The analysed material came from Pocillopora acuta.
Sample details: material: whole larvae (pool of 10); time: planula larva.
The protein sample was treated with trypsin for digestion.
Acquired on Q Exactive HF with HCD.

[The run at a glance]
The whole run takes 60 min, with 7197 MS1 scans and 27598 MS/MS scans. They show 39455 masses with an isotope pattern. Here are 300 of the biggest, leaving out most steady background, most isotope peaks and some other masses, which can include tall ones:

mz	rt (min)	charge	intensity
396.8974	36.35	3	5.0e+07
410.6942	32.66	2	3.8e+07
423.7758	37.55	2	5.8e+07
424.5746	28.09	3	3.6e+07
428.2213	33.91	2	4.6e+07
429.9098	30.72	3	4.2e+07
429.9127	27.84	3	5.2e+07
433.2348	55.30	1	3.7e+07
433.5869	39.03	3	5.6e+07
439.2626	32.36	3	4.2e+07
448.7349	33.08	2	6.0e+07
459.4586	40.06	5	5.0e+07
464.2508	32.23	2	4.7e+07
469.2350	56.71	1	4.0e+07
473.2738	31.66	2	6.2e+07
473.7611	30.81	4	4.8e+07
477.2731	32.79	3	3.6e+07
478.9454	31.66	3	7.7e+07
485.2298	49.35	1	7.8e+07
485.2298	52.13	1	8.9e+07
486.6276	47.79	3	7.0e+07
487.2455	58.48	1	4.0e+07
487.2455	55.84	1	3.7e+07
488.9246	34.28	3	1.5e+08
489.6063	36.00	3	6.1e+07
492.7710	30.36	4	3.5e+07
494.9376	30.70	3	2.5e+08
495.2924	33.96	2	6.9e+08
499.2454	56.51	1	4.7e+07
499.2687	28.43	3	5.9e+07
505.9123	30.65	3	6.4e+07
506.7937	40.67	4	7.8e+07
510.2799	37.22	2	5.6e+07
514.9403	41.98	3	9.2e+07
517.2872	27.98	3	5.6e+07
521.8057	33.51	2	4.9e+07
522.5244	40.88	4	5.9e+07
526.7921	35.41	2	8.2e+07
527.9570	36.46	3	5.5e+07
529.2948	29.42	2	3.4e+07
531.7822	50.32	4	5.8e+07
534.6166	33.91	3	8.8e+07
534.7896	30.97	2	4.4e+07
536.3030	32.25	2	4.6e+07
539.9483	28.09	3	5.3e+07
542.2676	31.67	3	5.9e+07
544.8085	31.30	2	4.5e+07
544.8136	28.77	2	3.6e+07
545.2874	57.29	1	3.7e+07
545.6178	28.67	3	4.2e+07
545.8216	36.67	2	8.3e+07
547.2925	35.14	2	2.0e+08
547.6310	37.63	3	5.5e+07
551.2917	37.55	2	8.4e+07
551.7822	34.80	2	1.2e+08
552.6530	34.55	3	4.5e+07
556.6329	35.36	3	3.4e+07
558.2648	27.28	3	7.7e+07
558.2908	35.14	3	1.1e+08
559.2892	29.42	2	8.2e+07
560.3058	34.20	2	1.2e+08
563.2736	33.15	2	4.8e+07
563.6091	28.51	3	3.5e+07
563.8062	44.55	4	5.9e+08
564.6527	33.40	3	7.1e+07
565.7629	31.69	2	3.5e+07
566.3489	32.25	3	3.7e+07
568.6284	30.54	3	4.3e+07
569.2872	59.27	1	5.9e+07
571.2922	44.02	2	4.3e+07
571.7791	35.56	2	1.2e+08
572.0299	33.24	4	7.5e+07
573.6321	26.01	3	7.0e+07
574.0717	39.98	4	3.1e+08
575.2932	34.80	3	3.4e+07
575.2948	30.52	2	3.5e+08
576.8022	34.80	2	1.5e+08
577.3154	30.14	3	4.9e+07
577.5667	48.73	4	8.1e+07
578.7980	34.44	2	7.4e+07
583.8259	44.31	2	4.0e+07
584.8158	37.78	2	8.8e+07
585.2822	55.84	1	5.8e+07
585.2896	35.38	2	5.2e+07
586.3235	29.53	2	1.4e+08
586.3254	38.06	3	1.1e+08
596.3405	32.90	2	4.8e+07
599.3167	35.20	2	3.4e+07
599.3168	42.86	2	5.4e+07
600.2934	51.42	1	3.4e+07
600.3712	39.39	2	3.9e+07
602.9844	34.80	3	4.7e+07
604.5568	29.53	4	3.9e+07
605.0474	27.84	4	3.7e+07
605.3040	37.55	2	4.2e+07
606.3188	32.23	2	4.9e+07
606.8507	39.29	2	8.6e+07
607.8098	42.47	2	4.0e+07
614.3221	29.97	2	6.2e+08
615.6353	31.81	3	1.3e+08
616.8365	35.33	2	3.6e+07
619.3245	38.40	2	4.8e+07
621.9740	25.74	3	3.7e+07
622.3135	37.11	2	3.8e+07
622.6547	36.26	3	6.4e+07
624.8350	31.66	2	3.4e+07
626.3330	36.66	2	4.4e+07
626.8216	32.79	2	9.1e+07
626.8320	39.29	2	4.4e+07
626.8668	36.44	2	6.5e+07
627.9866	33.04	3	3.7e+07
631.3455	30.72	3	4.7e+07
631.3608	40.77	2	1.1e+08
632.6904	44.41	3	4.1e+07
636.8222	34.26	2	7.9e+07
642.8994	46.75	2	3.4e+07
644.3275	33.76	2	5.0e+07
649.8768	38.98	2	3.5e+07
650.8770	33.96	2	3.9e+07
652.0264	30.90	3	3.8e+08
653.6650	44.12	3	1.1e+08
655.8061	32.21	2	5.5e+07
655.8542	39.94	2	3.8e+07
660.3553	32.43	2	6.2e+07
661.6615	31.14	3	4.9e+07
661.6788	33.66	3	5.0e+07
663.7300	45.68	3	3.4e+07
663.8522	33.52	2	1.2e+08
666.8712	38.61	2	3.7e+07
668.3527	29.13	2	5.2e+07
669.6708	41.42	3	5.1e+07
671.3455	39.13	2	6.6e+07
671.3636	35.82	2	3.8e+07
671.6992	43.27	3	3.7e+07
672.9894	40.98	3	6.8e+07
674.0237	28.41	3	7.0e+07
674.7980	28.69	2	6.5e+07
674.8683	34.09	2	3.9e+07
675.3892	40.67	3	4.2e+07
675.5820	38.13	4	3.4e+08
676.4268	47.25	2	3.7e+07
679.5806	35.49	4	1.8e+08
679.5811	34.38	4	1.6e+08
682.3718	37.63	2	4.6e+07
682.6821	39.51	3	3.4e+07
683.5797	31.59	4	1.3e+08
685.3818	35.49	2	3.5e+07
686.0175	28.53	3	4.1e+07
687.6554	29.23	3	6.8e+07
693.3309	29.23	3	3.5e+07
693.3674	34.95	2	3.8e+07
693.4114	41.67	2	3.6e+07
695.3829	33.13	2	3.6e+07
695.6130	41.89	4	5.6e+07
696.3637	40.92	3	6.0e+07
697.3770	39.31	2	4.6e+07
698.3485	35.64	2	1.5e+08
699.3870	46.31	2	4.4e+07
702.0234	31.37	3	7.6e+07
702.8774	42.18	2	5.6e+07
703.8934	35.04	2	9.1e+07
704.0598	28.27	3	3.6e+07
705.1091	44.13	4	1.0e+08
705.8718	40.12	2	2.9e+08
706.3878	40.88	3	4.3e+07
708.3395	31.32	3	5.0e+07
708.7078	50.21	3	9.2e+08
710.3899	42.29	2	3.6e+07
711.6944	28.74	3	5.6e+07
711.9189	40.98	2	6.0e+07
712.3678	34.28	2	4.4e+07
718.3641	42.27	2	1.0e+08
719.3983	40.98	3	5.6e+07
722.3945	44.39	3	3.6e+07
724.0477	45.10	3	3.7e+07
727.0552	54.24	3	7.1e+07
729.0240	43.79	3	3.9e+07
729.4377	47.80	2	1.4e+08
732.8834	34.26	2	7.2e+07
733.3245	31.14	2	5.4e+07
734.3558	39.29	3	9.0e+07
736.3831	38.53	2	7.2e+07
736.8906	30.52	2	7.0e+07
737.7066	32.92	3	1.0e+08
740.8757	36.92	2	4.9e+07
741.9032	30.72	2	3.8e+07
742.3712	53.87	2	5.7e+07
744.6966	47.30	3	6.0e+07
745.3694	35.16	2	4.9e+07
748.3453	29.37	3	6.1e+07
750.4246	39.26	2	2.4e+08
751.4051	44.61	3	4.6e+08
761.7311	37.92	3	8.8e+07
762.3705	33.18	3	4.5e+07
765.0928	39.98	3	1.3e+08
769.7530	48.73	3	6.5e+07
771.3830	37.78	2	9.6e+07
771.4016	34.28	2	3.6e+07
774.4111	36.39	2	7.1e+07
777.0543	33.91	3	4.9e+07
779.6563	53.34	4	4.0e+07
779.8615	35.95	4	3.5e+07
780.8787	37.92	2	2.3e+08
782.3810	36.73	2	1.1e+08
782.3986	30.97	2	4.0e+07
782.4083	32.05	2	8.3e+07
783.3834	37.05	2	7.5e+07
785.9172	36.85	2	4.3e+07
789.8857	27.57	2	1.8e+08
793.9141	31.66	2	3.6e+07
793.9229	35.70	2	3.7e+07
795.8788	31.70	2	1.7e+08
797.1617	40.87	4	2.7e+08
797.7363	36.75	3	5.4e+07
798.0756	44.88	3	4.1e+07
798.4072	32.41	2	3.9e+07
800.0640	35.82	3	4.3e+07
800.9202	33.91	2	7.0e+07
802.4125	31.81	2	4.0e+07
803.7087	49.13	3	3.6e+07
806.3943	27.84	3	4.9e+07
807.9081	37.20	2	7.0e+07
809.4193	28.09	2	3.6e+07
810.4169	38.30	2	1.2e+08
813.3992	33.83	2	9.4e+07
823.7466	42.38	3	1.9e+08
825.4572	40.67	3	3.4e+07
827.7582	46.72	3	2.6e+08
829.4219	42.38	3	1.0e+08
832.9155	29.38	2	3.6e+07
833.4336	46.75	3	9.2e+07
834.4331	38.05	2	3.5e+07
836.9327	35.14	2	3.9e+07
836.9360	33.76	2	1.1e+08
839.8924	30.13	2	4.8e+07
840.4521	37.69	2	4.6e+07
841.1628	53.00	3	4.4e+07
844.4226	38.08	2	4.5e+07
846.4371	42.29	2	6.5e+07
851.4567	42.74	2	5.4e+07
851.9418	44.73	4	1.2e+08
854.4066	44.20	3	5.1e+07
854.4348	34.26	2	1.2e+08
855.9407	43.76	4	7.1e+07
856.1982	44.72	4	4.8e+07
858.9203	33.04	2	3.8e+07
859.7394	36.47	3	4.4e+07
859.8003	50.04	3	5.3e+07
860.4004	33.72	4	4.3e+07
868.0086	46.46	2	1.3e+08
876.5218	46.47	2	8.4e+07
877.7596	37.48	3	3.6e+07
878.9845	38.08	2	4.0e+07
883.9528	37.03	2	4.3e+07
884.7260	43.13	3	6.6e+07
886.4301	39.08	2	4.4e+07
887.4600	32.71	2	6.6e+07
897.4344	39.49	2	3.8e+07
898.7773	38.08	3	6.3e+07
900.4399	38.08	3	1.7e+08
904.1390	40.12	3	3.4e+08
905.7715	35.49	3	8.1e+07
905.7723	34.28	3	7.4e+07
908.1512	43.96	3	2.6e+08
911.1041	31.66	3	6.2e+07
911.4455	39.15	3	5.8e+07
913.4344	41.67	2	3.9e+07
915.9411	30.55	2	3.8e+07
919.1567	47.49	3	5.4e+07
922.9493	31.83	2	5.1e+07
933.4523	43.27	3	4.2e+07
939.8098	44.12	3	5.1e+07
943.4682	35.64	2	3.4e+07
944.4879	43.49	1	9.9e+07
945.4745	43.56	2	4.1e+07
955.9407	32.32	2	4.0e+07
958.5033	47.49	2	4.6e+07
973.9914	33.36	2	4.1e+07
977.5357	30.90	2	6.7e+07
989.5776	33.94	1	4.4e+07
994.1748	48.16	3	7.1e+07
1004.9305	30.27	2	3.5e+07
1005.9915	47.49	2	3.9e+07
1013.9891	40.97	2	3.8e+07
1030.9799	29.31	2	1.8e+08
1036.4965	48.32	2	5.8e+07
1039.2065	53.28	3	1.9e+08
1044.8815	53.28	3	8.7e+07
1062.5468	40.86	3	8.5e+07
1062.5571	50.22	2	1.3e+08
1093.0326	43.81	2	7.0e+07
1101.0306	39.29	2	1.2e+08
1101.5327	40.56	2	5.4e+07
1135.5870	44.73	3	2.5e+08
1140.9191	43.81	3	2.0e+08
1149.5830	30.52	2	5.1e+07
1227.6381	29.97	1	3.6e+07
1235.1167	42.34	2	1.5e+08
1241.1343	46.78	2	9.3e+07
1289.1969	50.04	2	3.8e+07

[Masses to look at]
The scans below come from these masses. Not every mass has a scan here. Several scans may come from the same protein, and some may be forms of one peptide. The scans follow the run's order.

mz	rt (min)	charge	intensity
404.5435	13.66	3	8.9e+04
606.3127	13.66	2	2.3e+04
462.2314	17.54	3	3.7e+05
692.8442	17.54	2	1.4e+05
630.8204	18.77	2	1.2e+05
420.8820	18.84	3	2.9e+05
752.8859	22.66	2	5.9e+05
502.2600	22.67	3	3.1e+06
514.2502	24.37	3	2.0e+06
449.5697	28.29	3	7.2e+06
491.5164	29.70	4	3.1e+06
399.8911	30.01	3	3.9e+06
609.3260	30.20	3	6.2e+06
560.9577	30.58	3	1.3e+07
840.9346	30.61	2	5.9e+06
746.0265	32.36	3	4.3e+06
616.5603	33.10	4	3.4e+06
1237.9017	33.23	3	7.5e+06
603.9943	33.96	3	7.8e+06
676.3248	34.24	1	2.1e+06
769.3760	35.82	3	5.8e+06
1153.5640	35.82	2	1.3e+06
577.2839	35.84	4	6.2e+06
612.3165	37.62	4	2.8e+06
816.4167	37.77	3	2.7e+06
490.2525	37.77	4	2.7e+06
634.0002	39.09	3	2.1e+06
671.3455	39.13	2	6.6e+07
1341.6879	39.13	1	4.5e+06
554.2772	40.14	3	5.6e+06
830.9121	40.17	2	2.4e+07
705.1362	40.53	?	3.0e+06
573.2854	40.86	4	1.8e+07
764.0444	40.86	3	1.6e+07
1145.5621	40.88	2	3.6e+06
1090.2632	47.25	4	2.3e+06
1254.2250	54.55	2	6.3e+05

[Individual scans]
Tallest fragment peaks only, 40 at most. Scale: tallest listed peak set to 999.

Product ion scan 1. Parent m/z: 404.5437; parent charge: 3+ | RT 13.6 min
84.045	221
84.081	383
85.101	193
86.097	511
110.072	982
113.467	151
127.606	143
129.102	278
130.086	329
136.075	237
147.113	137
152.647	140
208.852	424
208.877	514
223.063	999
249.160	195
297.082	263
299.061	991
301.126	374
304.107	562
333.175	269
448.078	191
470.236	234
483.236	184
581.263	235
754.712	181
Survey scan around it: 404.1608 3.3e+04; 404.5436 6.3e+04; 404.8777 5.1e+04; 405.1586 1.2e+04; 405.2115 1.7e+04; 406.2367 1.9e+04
Putative peptide: HYISLQHGEK (high, 90%)
Source protein: Peroxidase (PMEA_00003783, A0AAU9WDK4, Pocillopora meandrina)
Interpreted peaks: 110.072 -> imm H; 86.097 -> imm L/I; 84.081 -> imm K-NH3; 301.126 -> b2; 130.086 -> y1-NH3; 129.102 -> y1-H2O; 333.175 -> y3; 136.075 -> imm Y; 581.263 -> y5-NH3; 470.236 -> y4; 84.045 -> imm E-H2O; 483.236 -> b4-H2O; 147.113 -> y1

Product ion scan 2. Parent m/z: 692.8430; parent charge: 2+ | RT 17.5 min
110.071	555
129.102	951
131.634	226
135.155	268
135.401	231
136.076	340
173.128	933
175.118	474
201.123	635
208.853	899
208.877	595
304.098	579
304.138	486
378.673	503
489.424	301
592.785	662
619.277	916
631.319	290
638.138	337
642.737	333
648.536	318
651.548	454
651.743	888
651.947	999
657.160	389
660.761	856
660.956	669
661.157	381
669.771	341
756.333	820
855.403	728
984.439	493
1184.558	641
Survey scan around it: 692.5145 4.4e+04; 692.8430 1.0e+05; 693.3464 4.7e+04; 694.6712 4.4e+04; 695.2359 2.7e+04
Putative peptide: TVSLEVHGSNADR (very high, 99%)
Source protein: Peroxidase (PMEA_00003783, A0AAU9WDK4, Pocillopora meandrina)
Interpreted peaks: 173.128 -> a2; 619.277 -> y6; 756.333 -> y7; 855.403 -> y8; 592.785 -> y11++; 1184.558 -> y11; 201.123 -> b2; 110.071 -> imm H; 378.673 -> y7++; 984.439 -> y9; 175.118 -> y1

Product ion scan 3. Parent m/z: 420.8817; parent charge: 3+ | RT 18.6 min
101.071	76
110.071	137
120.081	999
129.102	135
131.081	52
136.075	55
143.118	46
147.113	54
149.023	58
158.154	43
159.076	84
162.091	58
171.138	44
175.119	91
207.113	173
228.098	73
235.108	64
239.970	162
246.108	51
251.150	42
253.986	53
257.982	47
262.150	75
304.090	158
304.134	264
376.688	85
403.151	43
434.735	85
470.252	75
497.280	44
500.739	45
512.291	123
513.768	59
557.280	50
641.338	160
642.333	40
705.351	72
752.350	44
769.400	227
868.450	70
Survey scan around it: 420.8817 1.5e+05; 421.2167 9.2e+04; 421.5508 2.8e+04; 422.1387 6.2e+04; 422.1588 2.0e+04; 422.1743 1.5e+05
Putative peptide: FSSAVQEHLSR (very high, 99%)
Source protein: Peroxidase (PMEA_00003783, A0AAU9WDK4, Pocillopora meandrina)
Interpreted peaks: 120.081 -> imm F; 304.134 -> b3-H2O; 769.400 -> y6; 207.113 -> a2; 641.338 -> y5; 110.071 -> imm H; 512.291 -> y4; 175.119 -> y1; 376.688 -> y6-NH3++; 434.735 -> y7++; 159.076 -> internal-SA; 101.071 -> imm Q; 470.252 -> y8++; 262.150 -> y2; 228.098 -> internal-SSA-H2O; 868.450 -> y7; 235.108 -> b2; 513.768 -> y9++; 131.081 -> internal-SA-CO; 246.108 -> internal-SSA; 557.280 -> y10++; 251.150 -> internal-HL

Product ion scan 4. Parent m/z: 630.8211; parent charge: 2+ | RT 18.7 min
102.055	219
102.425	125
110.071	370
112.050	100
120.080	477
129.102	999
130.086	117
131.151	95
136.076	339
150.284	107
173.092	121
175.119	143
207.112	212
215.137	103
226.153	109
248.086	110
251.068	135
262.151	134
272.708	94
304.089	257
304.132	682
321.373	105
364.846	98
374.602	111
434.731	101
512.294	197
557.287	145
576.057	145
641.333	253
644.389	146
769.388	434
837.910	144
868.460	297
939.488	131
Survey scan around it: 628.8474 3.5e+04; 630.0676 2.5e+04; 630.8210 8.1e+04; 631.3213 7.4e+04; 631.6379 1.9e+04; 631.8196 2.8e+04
Same neutral mass as scan 3, at another charge and at about the same time. Recurring here: scan 3's y1, y2, y4, y5, y6, y7, y7++ and y10++.
Putative peptide: FSSAVQEHLSR (very high, 99%)
Source protein: Peroxidase (PMEA_00003783, A0AAU9WDK4, Pocillopora meandrina)
Interpreted peaks: 304.132 -> b3-H2O; 120.080 -> imm F; 769.388 -> y6; 110.071 -> imm H; 868.460 -> y7; 641.333 -> y5; 102.055 -> imm E; 207.112 -> a2; 512.294 -> y4; 557.287 -> y10++; 175.119 -> y1; 262.151 -> y2; 939.488 -> y8; 434.731 -> y7++

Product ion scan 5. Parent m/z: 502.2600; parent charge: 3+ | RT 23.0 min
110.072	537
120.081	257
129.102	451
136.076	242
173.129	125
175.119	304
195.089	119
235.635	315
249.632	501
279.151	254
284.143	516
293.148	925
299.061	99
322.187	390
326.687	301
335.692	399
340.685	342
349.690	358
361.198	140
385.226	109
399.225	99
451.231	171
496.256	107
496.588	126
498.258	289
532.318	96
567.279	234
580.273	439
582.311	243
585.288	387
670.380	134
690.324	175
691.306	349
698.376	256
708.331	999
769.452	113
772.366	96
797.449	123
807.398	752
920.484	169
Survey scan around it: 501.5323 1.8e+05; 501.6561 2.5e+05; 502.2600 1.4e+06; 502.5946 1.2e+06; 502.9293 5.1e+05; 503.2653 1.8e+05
Putative peptide: RFGHSLVQEEFR (very high, 99%)
Source protein: Peroxidase (PMEA_00003783, A0AAU9WDK4, Pocillopora meandrina)
Interpreted peaks: 708.331 -> y5; 293.148 -> b5++; 807.398 -> y6; 110.072 -> imm H; 284.143 -> b5-H2O++; 249.632 -> b4++; 580.273 -> y4; 322.187 -> y2; 585.288 -> b5; 349.690 -> b6++; 691.306 -> y5-NH3; 340.685 -> b6-H2O++; 175.119 -> y1; 498.258 -> b4; 120.081 -> imm F; 698.376 -> b6; 567.279 -> b5-H2O; 690.324 -> y5-H2O; 451.231 -> y3; 920.484 -> y7; 361.198 -> b3; 670.380 -> a6; 496.588 -> prec-NH3+++; 797.449 -> b7; 195.089 -> internal-GH; 769.452 -> a7; 496.256 -> prec-H2O+++; 399.225 -> b7++

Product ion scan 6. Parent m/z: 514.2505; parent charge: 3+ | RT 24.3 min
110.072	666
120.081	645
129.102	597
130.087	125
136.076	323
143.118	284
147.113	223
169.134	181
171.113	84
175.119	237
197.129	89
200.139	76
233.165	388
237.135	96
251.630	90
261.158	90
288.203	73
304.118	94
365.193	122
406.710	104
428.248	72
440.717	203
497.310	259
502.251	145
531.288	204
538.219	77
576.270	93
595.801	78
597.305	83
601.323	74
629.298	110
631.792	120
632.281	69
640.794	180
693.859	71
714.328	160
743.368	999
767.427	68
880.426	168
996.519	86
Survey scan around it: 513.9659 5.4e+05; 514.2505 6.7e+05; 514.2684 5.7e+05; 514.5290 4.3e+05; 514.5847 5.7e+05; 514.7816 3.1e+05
Putative peptide: LFEGDVHPDENIR (very high, 99%)
Source protein: Peroxidase (PMEA_00003783, A0AAU9WDK4, Pocillopora meandrina)
Interpreted peaks: 743.368 -> y6; 110.072 -> imm H; 120.081 -> imm F; 233.165 -> a2; 175.119 -> y1; 531.288 -> y4; 440.717 -> y7++; 640.794 -> y11++; 880.426 -> y7; 714.328 -> y12++; 631.792 -> y11-H2O++; 237.135 -> internal-VH; 576.270 -> y10++; 261.158 -> b2; 288.203 -> y2; 632.281 -> y11-NH3++

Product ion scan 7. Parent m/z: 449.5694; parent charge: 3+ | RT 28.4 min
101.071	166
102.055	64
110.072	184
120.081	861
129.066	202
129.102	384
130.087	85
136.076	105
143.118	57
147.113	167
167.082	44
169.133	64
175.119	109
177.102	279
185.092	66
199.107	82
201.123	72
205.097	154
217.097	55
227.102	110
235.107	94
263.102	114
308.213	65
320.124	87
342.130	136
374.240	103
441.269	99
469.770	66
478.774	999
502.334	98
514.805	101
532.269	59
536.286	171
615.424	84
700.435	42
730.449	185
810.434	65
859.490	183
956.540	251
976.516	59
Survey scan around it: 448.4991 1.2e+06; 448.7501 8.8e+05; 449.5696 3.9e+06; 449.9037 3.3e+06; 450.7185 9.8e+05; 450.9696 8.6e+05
Putative peptide: AGFDPEDIKNLK (very high, 99%)
Source protein: Peroxidase (PMEA_00003783, A0AAU9WDK4, Pocillopora meandrina)
Interpreted peaks: 478.774 -> y8++; 120.081 -> imm F; 129.102 -> y1-H2O; 177.102 -> internal-GF-CO; 956.540 -> y8; 129.066 -> b2; 730.449 -> y6; 859.490 -> y7; 536.286 -> y9++; 147.113 -> y1; 101.071 -> a2; 205.097 -> internal-GF; 342.130 -> internal-DPE; 263.102 -> internal-FD; 227.102 -> internal-PE; 374.240 -> y3; 502.334 -> y4; 235.107 -> internal-FD-CO; 320.124 -> internal-GFD; 130.087 -> y1-NH3; 615.424 -> y5; 199.107 -> internal-PE-CO; 469.770 -> y8-H2O++; 308.213 -> y5++; 102.055 -> imm E

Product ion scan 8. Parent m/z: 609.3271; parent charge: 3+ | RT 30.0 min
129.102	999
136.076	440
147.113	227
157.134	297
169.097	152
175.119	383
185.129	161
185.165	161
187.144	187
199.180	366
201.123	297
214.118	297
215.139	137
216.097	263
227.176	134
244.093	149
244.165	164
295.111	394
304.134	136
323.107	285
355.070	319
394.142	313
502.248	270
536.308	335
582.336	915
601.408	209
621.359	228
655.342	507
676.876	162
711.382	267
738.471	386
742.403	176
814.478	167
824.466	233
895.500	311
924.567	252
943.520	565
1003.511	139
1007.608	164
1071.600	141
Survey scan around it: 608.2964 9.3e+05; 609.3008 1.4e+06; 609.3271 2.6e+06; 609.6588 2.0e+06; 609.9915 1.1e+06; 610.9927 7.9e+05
Putative peptide: VNENQGLM[Oxidation]SVHTLLVR (very high, 99%)
Source protein: Peroxidase (PMEA_00003783, A0AAU9WDK4, Pocillopora meandrina)
Interpreted peaks: 738.471 -> y6; 175.119 -> y1; 536.308 -> y9++; 214.118 -> b2; 924.567 -> y8; 621.359 -> y11++; 601.408 -> y5; 742.403 -> y13++; 1007.608 -> y9-CH4SO; 676.876 -> y12-NH3++; 1071.600 -> y9

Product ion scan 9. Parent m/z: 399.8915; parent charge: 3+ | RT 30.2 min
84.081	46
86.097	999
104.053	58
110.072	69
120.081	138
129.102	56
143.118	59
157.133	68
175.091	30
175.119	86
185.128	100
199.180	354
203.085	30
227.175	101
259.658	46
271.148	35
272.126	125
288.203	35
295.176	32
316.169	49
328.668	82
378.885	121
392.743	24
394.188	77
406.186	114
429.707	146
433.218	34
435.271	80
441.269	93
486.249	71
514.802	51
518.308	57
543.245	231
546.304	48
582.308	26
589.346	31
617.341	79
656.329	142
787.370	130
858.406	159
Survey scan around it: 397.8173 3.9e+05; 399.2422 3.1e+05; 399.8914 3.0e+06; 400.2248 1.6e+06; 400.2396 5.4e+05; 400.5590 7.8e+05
Putative peptide: IIIAMLHAC[Carbamidomethyl]R (very high, 99%)
Source protein: Cytochrome c oxidase subunit 5A, mitochondrial (pdam_00009056, A0A3M6T968, Pocillopora damicornis)
Interpreted peaks: 86.097 -> imm L/I; 199.180 -> a2; 543.245 -> y4; 858.406 -> y7; 429.707 -> y7++; 656.329 -> y5; 787.370 -> y6; 272.126 -> y4++; 406.186 -> y3; 227.175 -> b2; 185.128 -> internal-IA; 175.119 -> y1; 328.668 -> y5++; 394.188 -> y6++; 486.249 -> y8++; 110.072 -> imm H; 157.133 -> internal-IA-CO; 104.053 -> imm M; 316.169 -> internal-IAM; 203.085 -> internal-AM; 175.091 -> internal-AM-CO

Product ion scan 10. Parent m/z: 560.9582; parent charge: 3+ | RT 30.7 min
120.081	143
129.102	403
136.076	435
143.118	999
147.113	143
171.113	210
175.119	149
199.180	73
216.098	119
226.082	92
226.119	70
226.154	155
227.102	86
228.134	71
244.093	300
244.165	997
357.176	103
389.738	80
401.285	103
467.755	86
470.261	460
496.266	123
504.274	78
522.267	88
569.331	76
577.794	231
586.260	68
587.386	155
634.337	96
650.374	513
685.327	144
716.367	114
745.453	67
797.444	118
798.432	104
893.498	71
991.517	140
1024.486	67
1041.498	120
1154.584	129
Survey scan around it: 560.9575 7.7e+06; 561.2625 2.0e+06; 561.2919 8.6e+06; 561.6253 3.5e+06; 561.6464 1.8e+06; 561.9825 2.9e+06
Putative peptide: GLNEIYGHDLVPEPK (very high, 99%)
Source protein: Cytochrome c oxidase subunit 5A, mitochondrial (pdam_00009056, A0A3M6T968, Pocillopora damicornis)
Interpreted peaks: 143.118 -> a2; 244.165 -> y2; 470.261 -> y4; 136.076 -> imm Y; 129.102 -> y1-H2O; 244.093 -> internal-NE; 577.794 -> y10++; 171.113 -> b2; 226.154 -> y2-H2O; 147.113 -> y1; 991.517 -> y9; 1154.584 -> y10; 496.266 -> y9++; 216.098 -> internal-NE-CO; 797.444 -> y7; 357.176 -> internal-LNE; 634.337 -> y11++; 226.082 -> internal-NE-H2O; 467.755 -> y8++; 227.102 -> internal-PE; 569.331 -> y5; 228.134 -> internal-LN

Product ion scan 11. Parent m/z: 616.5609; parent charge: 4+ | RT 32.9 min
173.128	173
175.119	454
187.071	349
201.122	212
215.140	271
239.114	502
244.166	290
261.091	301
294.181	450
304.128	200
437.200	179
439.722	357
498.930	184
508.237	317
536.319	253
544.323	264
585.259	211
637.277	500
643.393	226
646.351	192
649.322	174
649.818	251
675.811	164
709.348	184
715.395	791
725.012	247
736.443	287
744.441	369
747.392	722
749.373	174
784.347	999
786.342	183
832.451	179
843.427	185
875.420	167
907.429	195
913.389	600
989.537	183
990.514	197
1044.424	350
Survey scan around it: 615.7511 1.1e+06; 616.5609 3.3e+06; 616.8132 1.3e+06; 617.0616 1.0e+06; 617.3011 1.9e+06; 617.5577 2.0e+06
Putative peptide: THVDC[Carbamidomethyl]DKLPEM[Oxidation]DLSLFITRR at M+1 (low, 55%)
Source protein: Peroxidase (PMEA_00003783, A0AAU9WDK4, Pocillopora meandrina), if the peptide is right
Interpreted peaks: 715.395 -> y12-CH4SO++; 747.392 -> y12++; 239.114 -> b2; 175.119 -> y1

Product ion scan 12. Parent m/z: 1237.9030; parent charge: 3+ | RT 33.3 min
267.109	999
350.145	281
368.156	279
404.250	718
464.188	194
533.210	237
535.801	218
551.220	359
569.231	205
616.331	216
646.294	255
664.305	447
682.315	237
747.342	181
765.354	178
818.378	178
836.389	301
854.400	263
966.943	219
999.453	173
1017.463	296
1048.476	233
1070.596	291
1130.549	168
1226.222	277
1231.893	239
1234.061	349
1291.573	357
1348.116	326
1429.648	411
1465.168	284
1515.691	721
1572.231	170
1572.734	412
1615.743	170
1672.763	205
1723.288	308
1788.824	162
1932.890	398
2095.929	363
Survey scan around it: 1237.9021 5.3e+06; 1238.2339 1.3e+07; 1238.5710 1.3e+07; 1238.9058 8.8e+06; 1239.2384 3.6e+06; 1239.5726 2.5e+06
Putative peptide: no reliable match

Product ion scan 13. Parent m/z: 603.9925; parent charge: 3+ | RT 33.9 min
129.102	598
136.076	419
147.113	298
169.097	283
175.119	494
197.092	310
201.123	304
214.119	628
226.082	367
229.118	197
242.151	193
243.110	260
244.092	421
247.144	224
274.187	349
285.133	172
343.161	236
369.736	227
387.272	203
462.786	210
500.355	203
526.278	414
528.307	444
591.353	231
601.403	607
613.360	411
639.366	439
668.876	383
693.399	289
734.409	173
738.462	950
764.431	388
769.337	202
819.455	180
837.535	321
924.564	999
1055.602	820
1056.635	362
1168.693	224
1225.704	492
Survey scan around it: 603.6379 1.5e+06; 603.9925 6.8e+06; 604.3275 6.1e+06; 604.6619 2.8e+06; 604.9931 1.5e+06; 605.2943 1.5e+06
Compared with scan 8, this peptide measures about 16.00 Da lighter. Shared peaks include that scan's b2, y1, y5, y6 and y8. Moved by the same mass, divided by the ion's charge: scan 8's y9 to 1055.602, y9++ to 528.307, y11++ to 613.360, y13++ to 734.409.
Putative peptide: VNENQGLMSVHTLLVR (very high, 99%)
Source protein: Peroxidase (PMEA_00003783, A0AAU9WDK4, Pocillopora meandrina)
Interpreted peaks: 924.564 -> y8; 738.462 -> y6; 1055.602 -> y9; 214.119 -> b2; 601.403 -> y5; 175.119 -> y1; 1225.704 -> y11; 528.307 -> y9++; 244.092 -> internal-NE; 613.360 -> y11++; 668.876 -> y12-NH3++; 226.082 -> internal-NE-H2O; 274.187 -> y2; 837.535 -> y7; 197.092 -> b2-NH3; 243.110 -> internal-NQ; 343.161 -> b3; 369.736 -> y6++; 1168.693 -> y10; 462.786 -> y8++; 500.355 -> y4; 387.272 -> y3; 734.409 -> y13++

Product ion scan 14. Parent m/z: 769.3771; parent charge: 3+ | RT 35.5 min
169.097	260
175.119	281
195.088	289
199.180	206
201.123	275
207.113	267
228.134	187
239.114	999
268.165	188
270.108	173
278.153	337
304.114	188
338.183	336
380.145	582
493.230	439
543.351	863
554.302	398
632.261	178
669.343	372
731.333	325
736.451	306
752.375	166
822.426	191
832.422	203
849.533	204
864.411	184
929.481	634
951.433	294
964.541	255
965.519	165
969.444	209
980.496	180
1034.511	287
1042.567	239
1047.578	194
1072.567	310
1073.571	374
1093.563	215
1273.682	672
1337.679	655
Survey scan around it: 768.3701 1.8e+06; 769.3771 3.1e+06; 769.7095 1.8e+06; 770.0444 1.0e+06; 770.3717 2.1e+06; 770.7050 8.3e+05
Putative peptide: THVDC[Carbamidomethyl]DKLPEM[Oxidation]DLSLFITR (high, 90%)
Source protein: Peroxidase (PMEA_00003783, A0AAU9WDK4, Pocillopora meandrina)
Interpreted peaks: 239.114 -> b2; 1273.682 -> y11-CH4SO; 1337.679 -> y11; 669.343 -> y11++; 338.183 -> b3; 951.433 -> b8-H2O; 1034.511 -> y17++; 175.119 -> y1; 964.541 -> y8; 1093.563 -> y9-H2O; 969.444 -> b8; 1047.578 -> y9-CH4SO

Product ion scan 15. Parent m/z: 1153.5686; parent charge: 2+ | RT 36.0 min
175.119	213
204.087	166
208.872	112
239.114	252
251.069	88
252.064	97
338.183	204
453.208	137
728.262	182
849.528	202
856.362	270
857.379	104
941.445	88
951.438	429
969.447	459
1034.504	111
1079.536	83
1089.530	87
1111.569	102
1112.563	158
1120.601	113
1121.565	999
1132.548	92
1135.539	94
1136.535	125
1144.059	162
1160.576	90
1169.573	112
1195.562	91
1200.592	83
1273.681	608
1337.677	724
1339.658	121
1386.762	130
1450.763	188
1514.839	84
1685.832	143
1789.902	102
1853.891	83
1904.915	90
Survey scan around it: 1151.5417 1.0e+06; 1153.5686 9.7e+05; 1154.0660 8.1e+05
The same neutral mass as scan 14, in a different charge state. The peaks in common include scan 14's b2, b3, b8, y1, y11 and y17++.
Putative peptide: THVDC[Carbamidomethyl]DKLPEM[Oxidation]DLSLFITR (high, 90%)
Source protein: Peroxidase (PMEA_00003783, A0AAU9WDK4, Pocillopora meandrina)
Interpreted peaks: 1121.565 -> prec-CH4SO++; 1337.677 -> y11; 1273.681 -> y11-CH4SO; 969.447 -> b8; 951.438 -> b8-H2O; 856.362 -> b7; 239.114 -> b2; 175.119 -> y1; 338.183 -> b3; 849.528 -> y7; 1450.763 -> y12; 728.262 -> b6; 453.208 -> b4; 1386.762 -> y12-CH4SO; 1034.504 -> y17++; 1111.569 -> y9; 941.445 -> a8; 1853.891 -> y15

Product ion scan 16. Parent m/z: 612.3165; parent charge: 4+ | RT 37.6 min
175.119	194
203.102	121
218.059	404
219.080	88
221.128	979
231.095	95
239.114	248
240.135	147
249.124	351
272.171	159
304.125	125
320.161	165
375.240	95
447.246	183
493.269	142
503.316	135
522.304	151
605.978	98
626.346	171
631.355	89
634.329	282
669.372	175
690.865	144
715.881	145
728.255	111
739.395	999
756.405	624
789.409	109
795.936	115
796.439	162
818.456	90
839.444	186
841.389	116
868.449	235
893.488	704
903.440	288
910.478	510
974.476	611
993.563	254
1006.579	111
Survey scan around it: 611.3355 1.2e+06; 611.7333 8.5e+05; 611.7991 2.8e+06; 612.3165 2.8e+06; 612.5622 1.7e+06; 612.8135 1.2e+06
Against scan 14, this peptide measures about 140.13 Da heavier. Recurring here: scan 14's b2 and y1. Shifted by that mass, divided by the ion's charge: scan 14's y11++ to 739.395 (y12++ here).
Putative peptide: THVDC[Carbamidomethyl]DKLPEMDLSLFITRR (high, 90%)
Source protein: Peroxidase (PMEA_00003783, A0AAU9WDK4, Pocillopora meandrina)
Interpreted peaks: 739.395 -> y12++; 239.114 -> b2; 175.119 -> y1; 626.346 -> y10++; 796.439 -> y13++ isotope; 690.865 -> y11++; 493.269 -> y12+++; 503.316 -> y8++; 795.936 -> y13++
Likely co-fragmented peptide: TFAM[Oxidation]SFFTVR (2+, m/z 611.80): 249.124 -> b2; 320.161 -> b3; 522.304 -> y4; 669.372 -> y5; 756.405 -> y6; 903.440 -> y7; 974.476 -> y8

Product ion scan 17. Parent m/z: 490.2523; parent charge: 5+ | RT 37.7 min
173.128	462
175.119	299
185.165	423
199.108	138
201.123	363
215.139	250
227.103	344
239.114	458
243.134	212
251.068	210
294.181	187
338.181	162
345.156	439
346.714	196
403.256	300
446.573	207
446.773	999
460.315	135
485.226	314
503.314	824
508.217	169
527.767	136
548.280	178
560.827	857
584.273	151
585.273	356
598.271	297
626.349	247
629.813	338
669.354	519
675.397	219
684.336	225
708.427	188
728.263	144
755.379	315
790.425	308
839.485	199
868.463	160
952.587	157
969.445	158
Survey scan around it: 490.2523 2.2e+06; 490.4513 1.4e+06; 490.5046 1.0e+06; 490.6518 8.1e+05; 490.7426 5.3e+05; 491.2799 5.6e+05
Putative peptide: THVDC[Carbamidomethyl]DKLPEMDLSLFITRR at M+1 (very high, 99%)
Source protein: Peroxidase (PMEA_00003783, A0AAU9WDK4, Pocillopora meandrina)
Interpreted peaks: 446.773 -> y7++; 560.827 -> y9++; 503.314 -> y8++; 173.128 -> internal-LS-CO; 239.114 -> b2; 201.123 -> internal-LS; 227.103 -> internal-PE; 485.226 -> b8++; 403.256 -> y6++; 175.119 -> y1; 598.271 -> b10++; 215.139 -> internal-IT; 626.349 -> y10++; 675.397 -> y5-NH3; 346.714 -> y5++; 338.181 -> b3; 969.445 -> b8; 728.263 -> b6; 199.108 -> internal-PE-CO

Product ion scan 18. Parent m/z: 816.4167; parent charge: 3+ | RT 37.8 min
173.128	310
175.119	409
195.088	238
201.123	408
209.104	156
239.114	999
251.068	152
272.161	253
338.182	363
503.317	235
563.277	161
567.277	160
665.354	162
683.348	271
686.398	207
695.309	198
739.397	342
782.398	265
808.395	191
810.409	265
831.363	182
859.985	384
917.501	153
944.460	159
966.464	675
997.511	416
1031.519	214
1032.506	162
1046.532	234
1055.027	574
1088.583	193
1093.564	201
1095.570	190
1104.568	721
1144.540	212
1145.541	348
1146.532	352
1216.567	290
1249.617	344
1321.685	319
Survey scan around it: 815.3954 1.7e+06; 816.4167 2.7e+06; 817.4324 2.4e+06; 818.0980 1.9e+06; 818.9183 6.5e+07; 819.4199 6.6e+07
Putative peptide: THVDC[Carbamidomethyl]DKLPEMDLSLFITRR at M+1 (high, 90%)
Source protein: Peroxidase (PMEA_00003783, A0AAU9WDK4, Pocillopora meandrina)
Interpreted peaks: 239.114 -> b2; 1104.568 -> y18++; 1055.027 -> y17++; 997.511 -> y16++; 175.119 -> y1; 201.123 -> internal-LS; 859.985 -> y14++; 338.182 -> b3; 739.397 -> y12++; 173.128 -> internal-LS-CO; 782.398 -> y19+++; 810.409 -> prec-NH3+++; 503.317 -> y8++; 1095.570 -> y18-H2O++; 917.501 -> y15++

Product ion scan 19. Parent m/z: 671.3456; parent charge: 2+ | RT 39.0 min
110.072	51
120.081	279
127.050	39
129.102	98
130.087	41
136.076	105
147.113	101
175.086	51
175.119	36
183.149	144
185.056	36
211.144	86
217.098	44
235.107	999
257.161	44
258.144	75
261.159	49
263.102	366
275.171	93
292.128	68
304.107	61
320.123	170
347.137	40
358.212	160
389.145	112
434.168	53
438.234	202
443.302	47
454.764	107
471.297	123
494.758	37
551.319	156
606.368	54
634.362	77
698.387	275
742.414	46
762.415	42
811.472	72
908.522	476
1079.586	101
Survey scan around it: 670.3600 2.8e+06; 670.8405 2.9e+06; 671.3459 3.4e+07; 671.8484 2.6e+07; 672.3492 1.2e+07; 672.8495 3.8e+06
Putative peptide: DFGNPIFLYQK (very high, 99%)
Source protein: Peroxidase (PMEA_00003783, A0AAU9WDK4, Pocillopora meandrina)
Interpreted peaks: 235.107 -> a2; 908.522 -> y7; 263.102 -> b2; 120.081 -> imm F; 698.387 -> y5; 438.234 -> y3; 320.123 -> b3; 358.212 -> internal-PIF; 551.319 -> y4; 183.149 -> internal-PI-CO; 471.297 -> internal-PIFL; 454.764 -> y7++; 136.076 -> imm Y; 147.113 -> y1; 1079.586 -> y9; 129.102 -> y1-H2O; 275.171 -> y2; 211.144 -> internal-PI; 634.362 -> internal-PIFLY; 258.144 -> y2-NH3; 811.472 -> y6; 292.128 -> a3; 434.168 -> b4; 261.159 -> internal-IF; 257.161 -> y2-H2O; 762.415 -> internal-PIFLYQ; 130.087 -> y1-NH3

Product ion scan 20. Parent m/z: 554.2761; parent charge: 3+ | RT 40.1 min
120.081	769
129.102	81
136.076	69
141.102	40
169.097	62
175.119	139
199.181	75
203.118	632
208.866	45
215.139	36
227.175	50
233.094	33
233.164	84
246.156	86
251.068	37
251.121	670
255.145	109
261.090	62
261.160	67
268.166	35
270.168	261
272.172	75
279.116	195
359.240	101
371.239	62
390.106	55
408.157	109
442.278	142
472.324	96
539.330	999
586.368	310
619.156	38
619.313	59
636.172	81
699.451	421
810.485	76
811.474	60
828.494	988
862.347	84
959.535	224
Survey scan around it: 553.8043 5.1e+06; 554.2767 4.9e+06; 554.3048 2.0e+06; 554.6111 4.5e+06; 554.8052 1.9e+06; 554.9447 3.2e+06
Putative peptide: LIC[Carbamidomethyl]DNMDFIPAVPR (very high, 99%)
Source protein: Peroxidase (PMEA_00003783, A0AAU9WDK4, Pocillopora meandrina)
Interpreted peaks: 539.330 -> y5; 120.081 -> imm F; 270.168 -> y5++; 442.278 -> y4; 175.119 -> y1; 255.145 -> y2-NH3; 862.347 -> b7; 272.172 -> y2; 199.181 -> a2; 371.239 -> y3; 390.106 -> internal-C[Carbamidomethyl]DN; 227.175 -> b2; 268.166 -> internal-PAV
Likely co-fragmented peptide: FMELNLLAR (2+, m/z 553.80): 246.156 -> y2; 279.116 -> b2; 359.240 -> y3; 408.157 -> b3; 472.324 -> y4; 586.368 -> y5; 699.451 -> y6; 828.494 -> y7; 959.535 -> y8

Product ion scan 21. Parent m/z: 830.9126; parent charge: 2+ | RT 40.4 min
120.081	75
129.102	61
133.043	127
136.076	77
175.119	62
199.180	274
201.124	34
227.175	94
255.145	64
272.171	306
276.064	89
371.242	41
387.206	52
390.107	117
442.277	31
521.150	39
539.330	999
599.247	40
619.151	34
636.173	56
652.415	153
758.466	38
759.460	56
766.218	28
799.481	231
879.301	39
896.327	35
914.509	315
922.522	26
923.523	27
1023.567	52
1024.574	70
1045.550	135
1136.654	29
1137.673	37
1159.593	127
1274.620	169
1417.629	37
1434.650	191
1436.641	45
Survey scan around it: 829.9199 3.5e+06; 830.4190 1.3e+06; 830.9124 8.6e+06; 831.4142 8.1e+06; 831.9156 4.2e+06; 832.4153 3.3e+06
Same neutral mass as scan 20, at another charge and at about the same time. Shared peaks include scan 20's b2, y1, y2, y3, y4 and y5.
Putative peptide: LIC[Carbamidomethyl]DNMDFIPAVPR (very high, 99%)
Source protein: Peroxidase (PMEA_00003783, A0AAU9WDK4, Pocillopora meandrina)
Interpreted peaks: 539.330 -> y5; 914.509 -> y8; 272.171 -> y2; 199.180 -> a2; 799.481 -> y7; 1434.650 -> y12; 1274.620 -> y11; 652.415 -> y6; 1045.550 -> y9; 133.043 -> imm C(cam); 1159.593 -> y10; 390.107 -> internal-C[Carbamidomethyl]DN; 227.175 -> b2; 276.064 -> internal-C[Carbamidomethyl]D; 120.081 -> imm F; 255.145 -> y2-NH3; 175.119 -> y1; 387.206 -> b3; 371.242 -> y3; 599.247 -> b5-NH3; 521.150 -> internal-C[Carbamidomethyl]DNM; 1417.629 -> y12-NH3; 442.277 -> y4

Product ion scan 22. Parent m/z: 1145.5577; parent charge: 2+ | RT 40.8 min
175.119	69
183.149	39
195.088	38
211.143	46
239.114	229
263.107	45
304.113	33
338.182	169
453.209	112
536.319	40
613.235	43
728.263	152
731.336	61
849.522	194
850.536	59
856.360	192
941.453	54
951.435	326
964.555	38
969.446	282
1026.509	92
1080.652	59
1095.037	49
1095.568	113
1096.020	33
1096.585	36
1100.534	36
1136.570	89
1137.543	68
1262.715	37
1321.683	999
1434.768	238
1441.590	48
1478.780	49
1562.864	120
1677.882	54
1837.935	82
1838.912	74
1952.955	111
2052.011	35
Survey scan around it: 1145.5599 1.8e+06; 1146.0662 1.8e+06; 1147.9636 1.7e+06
Relative to scan 14, the neutral mass is about 16.01 Da lighter. The peaks in common include that scan's b2, b3, b8, y1 and y8. Shifted by that mass, divided by the ion's charge: that scan's y11 to 1321.683, y17++ to 1026.509.
Putative peptide: THVDC[Carbamidomethyl]DKLPEMDLSLFITR (high, 90%)
Source protein: Peroxidase (PMEA_00003783, A0AAU9WDK4, Pocillopora meandrina)
Interpreted peaks: 1321.683 -> y11; 951.435 -> b16++; 969.446 -> b8; 1434.768 -> y12; 239.114 -> b2; 849.522 -> y7; 856.360 -> b7; 338.182 -> b3; 728.263 -> b6; 1562.864 -> y13; 453.209 -> b4; 1952.955 -> y16; 1026.509 -> y17++; 1136.570 -> prec-H2O++; 1837.935 -> y15; 175.119 -> y1; 1677.882 -> y14; 941.453 -> a8; 1095.037 -> y18++; 1441.590 -> b12; 211.143 -> internal-LP; 613.235 -> b5; 536.319 -> y4; 183.149 -> internal-LP-CO; 964.555 -> y8; 2052.011 -> y17

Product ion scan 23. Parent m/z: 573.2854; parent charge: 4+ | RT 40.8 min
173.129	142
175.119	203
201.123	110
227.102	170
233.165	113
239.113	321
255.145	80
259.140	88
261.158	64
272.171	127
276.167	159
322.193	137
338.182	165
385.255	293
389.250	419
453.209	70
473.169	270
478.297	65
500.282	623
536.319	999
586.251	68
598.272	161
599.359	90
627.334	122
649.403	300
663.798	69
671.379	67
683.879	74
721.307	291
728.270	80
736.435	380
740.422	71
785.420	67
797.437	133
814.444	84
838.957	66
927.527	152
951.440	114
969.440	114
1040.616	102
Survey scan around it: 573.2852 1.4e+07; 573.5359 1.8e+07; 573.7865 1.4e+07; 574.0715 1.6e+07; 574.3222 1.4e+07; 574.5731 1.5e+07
Same neutral mass as scan 22, in a different charge state and at about the same time. Recurring here: scan 22's b2, b3, b4, b6, b8, b16++, y1 and y4.
Putative peptide: THVDC[Carbamidomethyl]DKLPEMDLSLFITR (very high, 99%)
Source protein: Peroxidase (PMEA_00003783, A0AAU9WDK4, Pocillopora meandrina)
Interpreted peaks: 536.319 -> y4; 389.250 -> y3; 736.435 -> y6; 239.113 -> b2; 649.403 -> y5; 721.307 -> b12++; 473.169 -> internal-PEMD; 175.119 -> y1; 227.102 -> internal-PE; 338.182 -> b3; 598.272 -> b10++; 276.167 -> y2; 173.129 -> internal-LS-CO; 969.440 -> b8; 951.440 -> b16++; 233.165 -> internal-LF-CO; 201.123 -> internal-LS; 259.140 -> y2-NH3; 728.270 -> b6; 453.209 -> b4; 663.798 -> b11++; 586.251 -> internal-PEMDL; 261.158 -> internal-LF

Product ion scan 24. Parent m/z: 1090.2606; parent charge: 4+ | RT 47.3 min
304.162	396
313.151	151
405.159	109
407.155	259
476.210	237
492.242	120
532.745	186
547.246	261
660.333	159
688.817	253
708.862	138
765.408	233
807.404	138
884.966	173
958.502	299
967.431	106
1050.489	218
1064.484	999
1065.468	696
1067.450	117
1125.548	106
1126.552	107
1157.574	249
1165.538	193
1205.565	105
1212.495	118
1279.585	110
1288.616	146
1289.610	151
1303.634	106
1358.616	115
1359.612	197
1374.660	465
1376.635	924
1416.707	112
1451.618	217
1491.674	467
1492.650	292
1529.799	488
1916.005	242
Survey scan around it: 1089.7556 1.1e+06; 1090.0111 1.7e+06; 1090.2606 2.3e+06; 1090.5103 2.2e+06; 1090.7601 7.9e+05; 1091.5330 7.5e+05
Putative peptide: IMKPPHGC[Carbamidomethyl]PLGDLLPAAFPETFC[Carbamidomethyl]ESVDPNTPC[Carbamidomethyl]FLAGDER at M+2 (high, 90%)
Source protein: Peroxidase (PMEA_00003783, A0AAU9WDK4, Pocillopora meandrina)
Interpreted peaks: 1064.484 -> y9; 1376.635 -> y12; 1529.799 -> b14; 1491.674 -> y13; 1374.660 -> b25-H2O++; 304.162 -> y2; 958.502 -> b18++; 547.246 -> y5; 688.817 -> y12++; 1916.005 -> b18; 476.210 -> y4; 765.408 -> b14++; 1359.612 -> y12-NH3; 1165.538 -> y10; 532.745 -> y9++; 884.966 -> b17++; 660.333 -> y6; 313.151 -> internal-PNT; 708.862 -> b13++; 807.404 -> y7; 1358.616 -> y12-H2O; 1416.707 -> b13; 1279.585 -> y11; 405.159 -> internal-PC[Carbamidomethyl]F; 967.431 -> y8; 1303.634 -> b12

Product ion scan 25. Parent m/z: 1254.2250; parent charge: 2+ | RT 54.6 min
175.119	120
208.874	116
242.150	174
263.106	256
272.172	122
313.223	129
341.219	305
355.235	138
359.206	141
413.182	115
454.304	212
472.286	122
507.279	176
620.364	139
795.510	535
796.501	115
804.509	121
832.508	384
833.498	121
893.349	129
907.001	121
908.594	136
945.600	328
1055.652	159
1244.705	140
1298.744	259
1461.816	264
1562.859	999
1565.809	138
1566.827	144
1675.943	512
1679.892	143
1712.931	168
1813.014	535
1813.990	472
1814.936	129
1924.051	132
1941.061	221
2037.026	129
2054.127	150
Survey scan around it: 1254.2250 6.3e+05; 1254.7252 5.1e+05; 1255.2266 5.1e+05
Putative peptide: IVGAILQHITYNEFLPLILSPR (very high, 99%)
Source protein: Peroxidase (PMEA_00003783, A0AAU9WDK4, Pocillopora meandrina)
Interpreted peaks: 1562.859 -> y13; 795.510 -> y7; 1813.014 -> y15; 1675.943 -> y14; 832.508 -> b8; 945.600 -> b9; 341.219 -> b4; 1461.816 -> y12; 1298.744 -> y11; 1941.061 -> y16; 454.304 -> b5; 242.150 -> internal-LQ; 1712.931 -> b15; 1055.652 -> y9; 2054.127 -> y17; 359.206 -> y3; 355.235 -> internal-ILQ; 908.594 -> y8; 1924.051 -> y16-NH3; 313.223 -> a4; 472.286 -> y4; 272.172 -> y2; 804.509 -> a8; 907.001 -> y15++; 175.119 -> y1

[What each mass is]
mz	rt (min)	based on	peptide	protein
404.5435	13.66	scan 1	HYISLQHGEK	Peroxidase (A0AAU9WDK4)
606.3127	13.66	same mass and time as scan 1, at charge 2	HYISLQHGEK	Peroxidase (A0AAU9WDK4)
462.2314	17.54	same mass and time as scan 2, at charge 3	TVSLEVHGSNADR	Peroxidase (A0AAU9WDK4)
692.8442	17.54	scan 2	TVSLEVHGSNADR	Peroxidase (A0AAU9WDK4)
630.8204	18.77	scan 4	FSSAVQEHLSR	Peroxidase (A0AAU9WDK4)
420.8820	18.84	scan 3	FSSAVQEHLSR	Peroxidase (A0AAU9WDK4)
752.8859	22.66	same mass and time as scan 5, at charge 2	RFGHSLVQEEFR	Peroxidase (A0AAU9WDK4)
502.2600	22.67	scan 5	RFGHSLVQEEFR	Peroxidase (A0AAU9WDK4)
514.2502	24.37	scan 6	LFEGDVHPDENIR	Peroxidase (A0AAU9WDK4)
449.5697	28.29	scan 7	AGFDPEDIKNLK	Peroxidase (A0AAU9WDK4)
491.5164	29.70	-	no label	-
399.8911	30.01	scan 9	IIIAMLHAC[Carbamidomethyl]R	Cytochrome c oxidase subunit 5A, mitochondrial (A0A3M6T968)
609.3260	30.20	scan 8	VNENQGLM[Oxidation]SVHTLLVR	Peroxidase (A0AAU9WDK4)
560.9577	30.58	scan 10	GLNEIYGHDLVPEPK	Cytochrome c oxidase subunit 5A, mitochondrial (A0A3M6T968)
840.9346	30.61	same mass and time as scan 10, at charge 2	GLNEIYGHDLVPEPK	Cytochrome c oxidase subunit 5A, mitochondrial (A0A3M6T968)
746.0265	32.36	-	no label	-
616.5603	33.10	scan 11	THVDC[Carbamidomethyl]DKLPEM[Oxidation]DLSLFITRR at M+1 (uncertain)	Peroxidase (A0AAU9WDK4), if the peptide is right
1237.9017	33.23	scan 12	no label	-
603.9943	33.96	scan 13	VNENQGLMSVHTLLVR	Peroxidase (A0AAU9WDK4)
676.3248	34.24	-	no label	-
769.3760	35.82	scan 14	THVDC[Carbamidomethyl]DKLPEM[Oxidation]DLSLFITR	Peroxidase (A0AAU9WDK4)
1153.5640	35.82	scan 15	THVDC[Carbamidomethyl]DKLPEM[Oxidation]DLSLFITR	Peroxidase (A0AAU9WDK4)
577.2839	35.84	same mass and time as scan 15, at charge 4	THVDC[Carbamidomethyl]DKLPEM[Oxidation]DLSLFITR	Peroxidase (A0AAU9WDK4)
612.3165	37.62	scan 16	THVDC[Carbamidomethyl]DKLPEMDLSLFITRR	Peroxidase (A0AAU9WDK4)
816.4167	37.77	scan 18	THVDC[Carbamidomethyl]DKLPEMDLSLFITRR at M+1	Peroxidase (A0AAU9WDK4)
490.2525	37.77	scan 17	THVDC[Carbamidomethyl]DKLPEMDLSLFITRR at M+1	Peroxidase (A0AAU9WDK4)
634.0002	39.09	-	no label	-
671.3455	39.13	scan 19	DFGNPIFLYQK	Peroxidase (A0AAU9WDK4)
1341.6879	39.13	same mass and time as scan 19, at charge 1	DFGNPIFLYQK	Peroxidase (A0AAU9WDK4)
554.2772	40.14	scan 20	LIC[Carbamidomethyl]DNMDFIPAVPR	Peroxidase (A0AAU9WDK4)
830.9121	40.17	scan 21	LIC[Carbamidomethyl]DNMDFIPAVPR	Peroxidase (A0AAU9WDK4)
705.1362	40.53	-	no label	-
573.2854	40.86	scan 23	THVDC[Carbamidomethyl]DKLPEMDLSLFITR	Peroxidase (A0AAU9WDK4)
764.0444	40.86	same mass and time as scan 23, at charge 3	THVDC[Carbamidomethyl]DKLPEMDLSLFITR	Peroxidase (A0AAU9WDK4)
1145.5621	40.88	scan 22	THVDC[Carbamidomethyl]DKLPEMDLSLFITR	Peroxidase (A0AAU9WDK4)
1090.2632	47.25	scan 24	IMKPPHGC[Carbamidomethyl]PLGDLLPAAFPETFC[Carbamidomethyl]ESVDPNTPC[Carbamidomethyl]FLAGDER at M+2	Peroxidase (A0AAU9WDK4)
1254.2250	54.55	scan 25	IVGAILQHITYNEFLPLILSPR	Peroxidase (A0AAU9WDK4)

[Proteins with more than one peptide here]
- Scans 1, 2, 3, 4, 5, 6, 7, 8, 13, 14, 15, 16, 17, 18, 19, 20, 21, 22, 23, 24 and 25: 13 peptides of Peroxidase (PMEA_00003783, A0AAU9WDK4, Pocillopora meandrina). These scans cover residues 111-120, 173-185, 243-255, 371-425, 452-473, 510-521, 547-557, 581-591, 639-650, 731-744 and 752-771 of its 801 residues. Scan 11 may belong here too.
- Scans 9 and 10: 2 peptides of Cytochrome c oxidase subunit 5A, mitochondrial (pdam_00009056, A0A3M6T968, Pocillopora damicornis). These scans cover residues 53-77 of its 129 residues.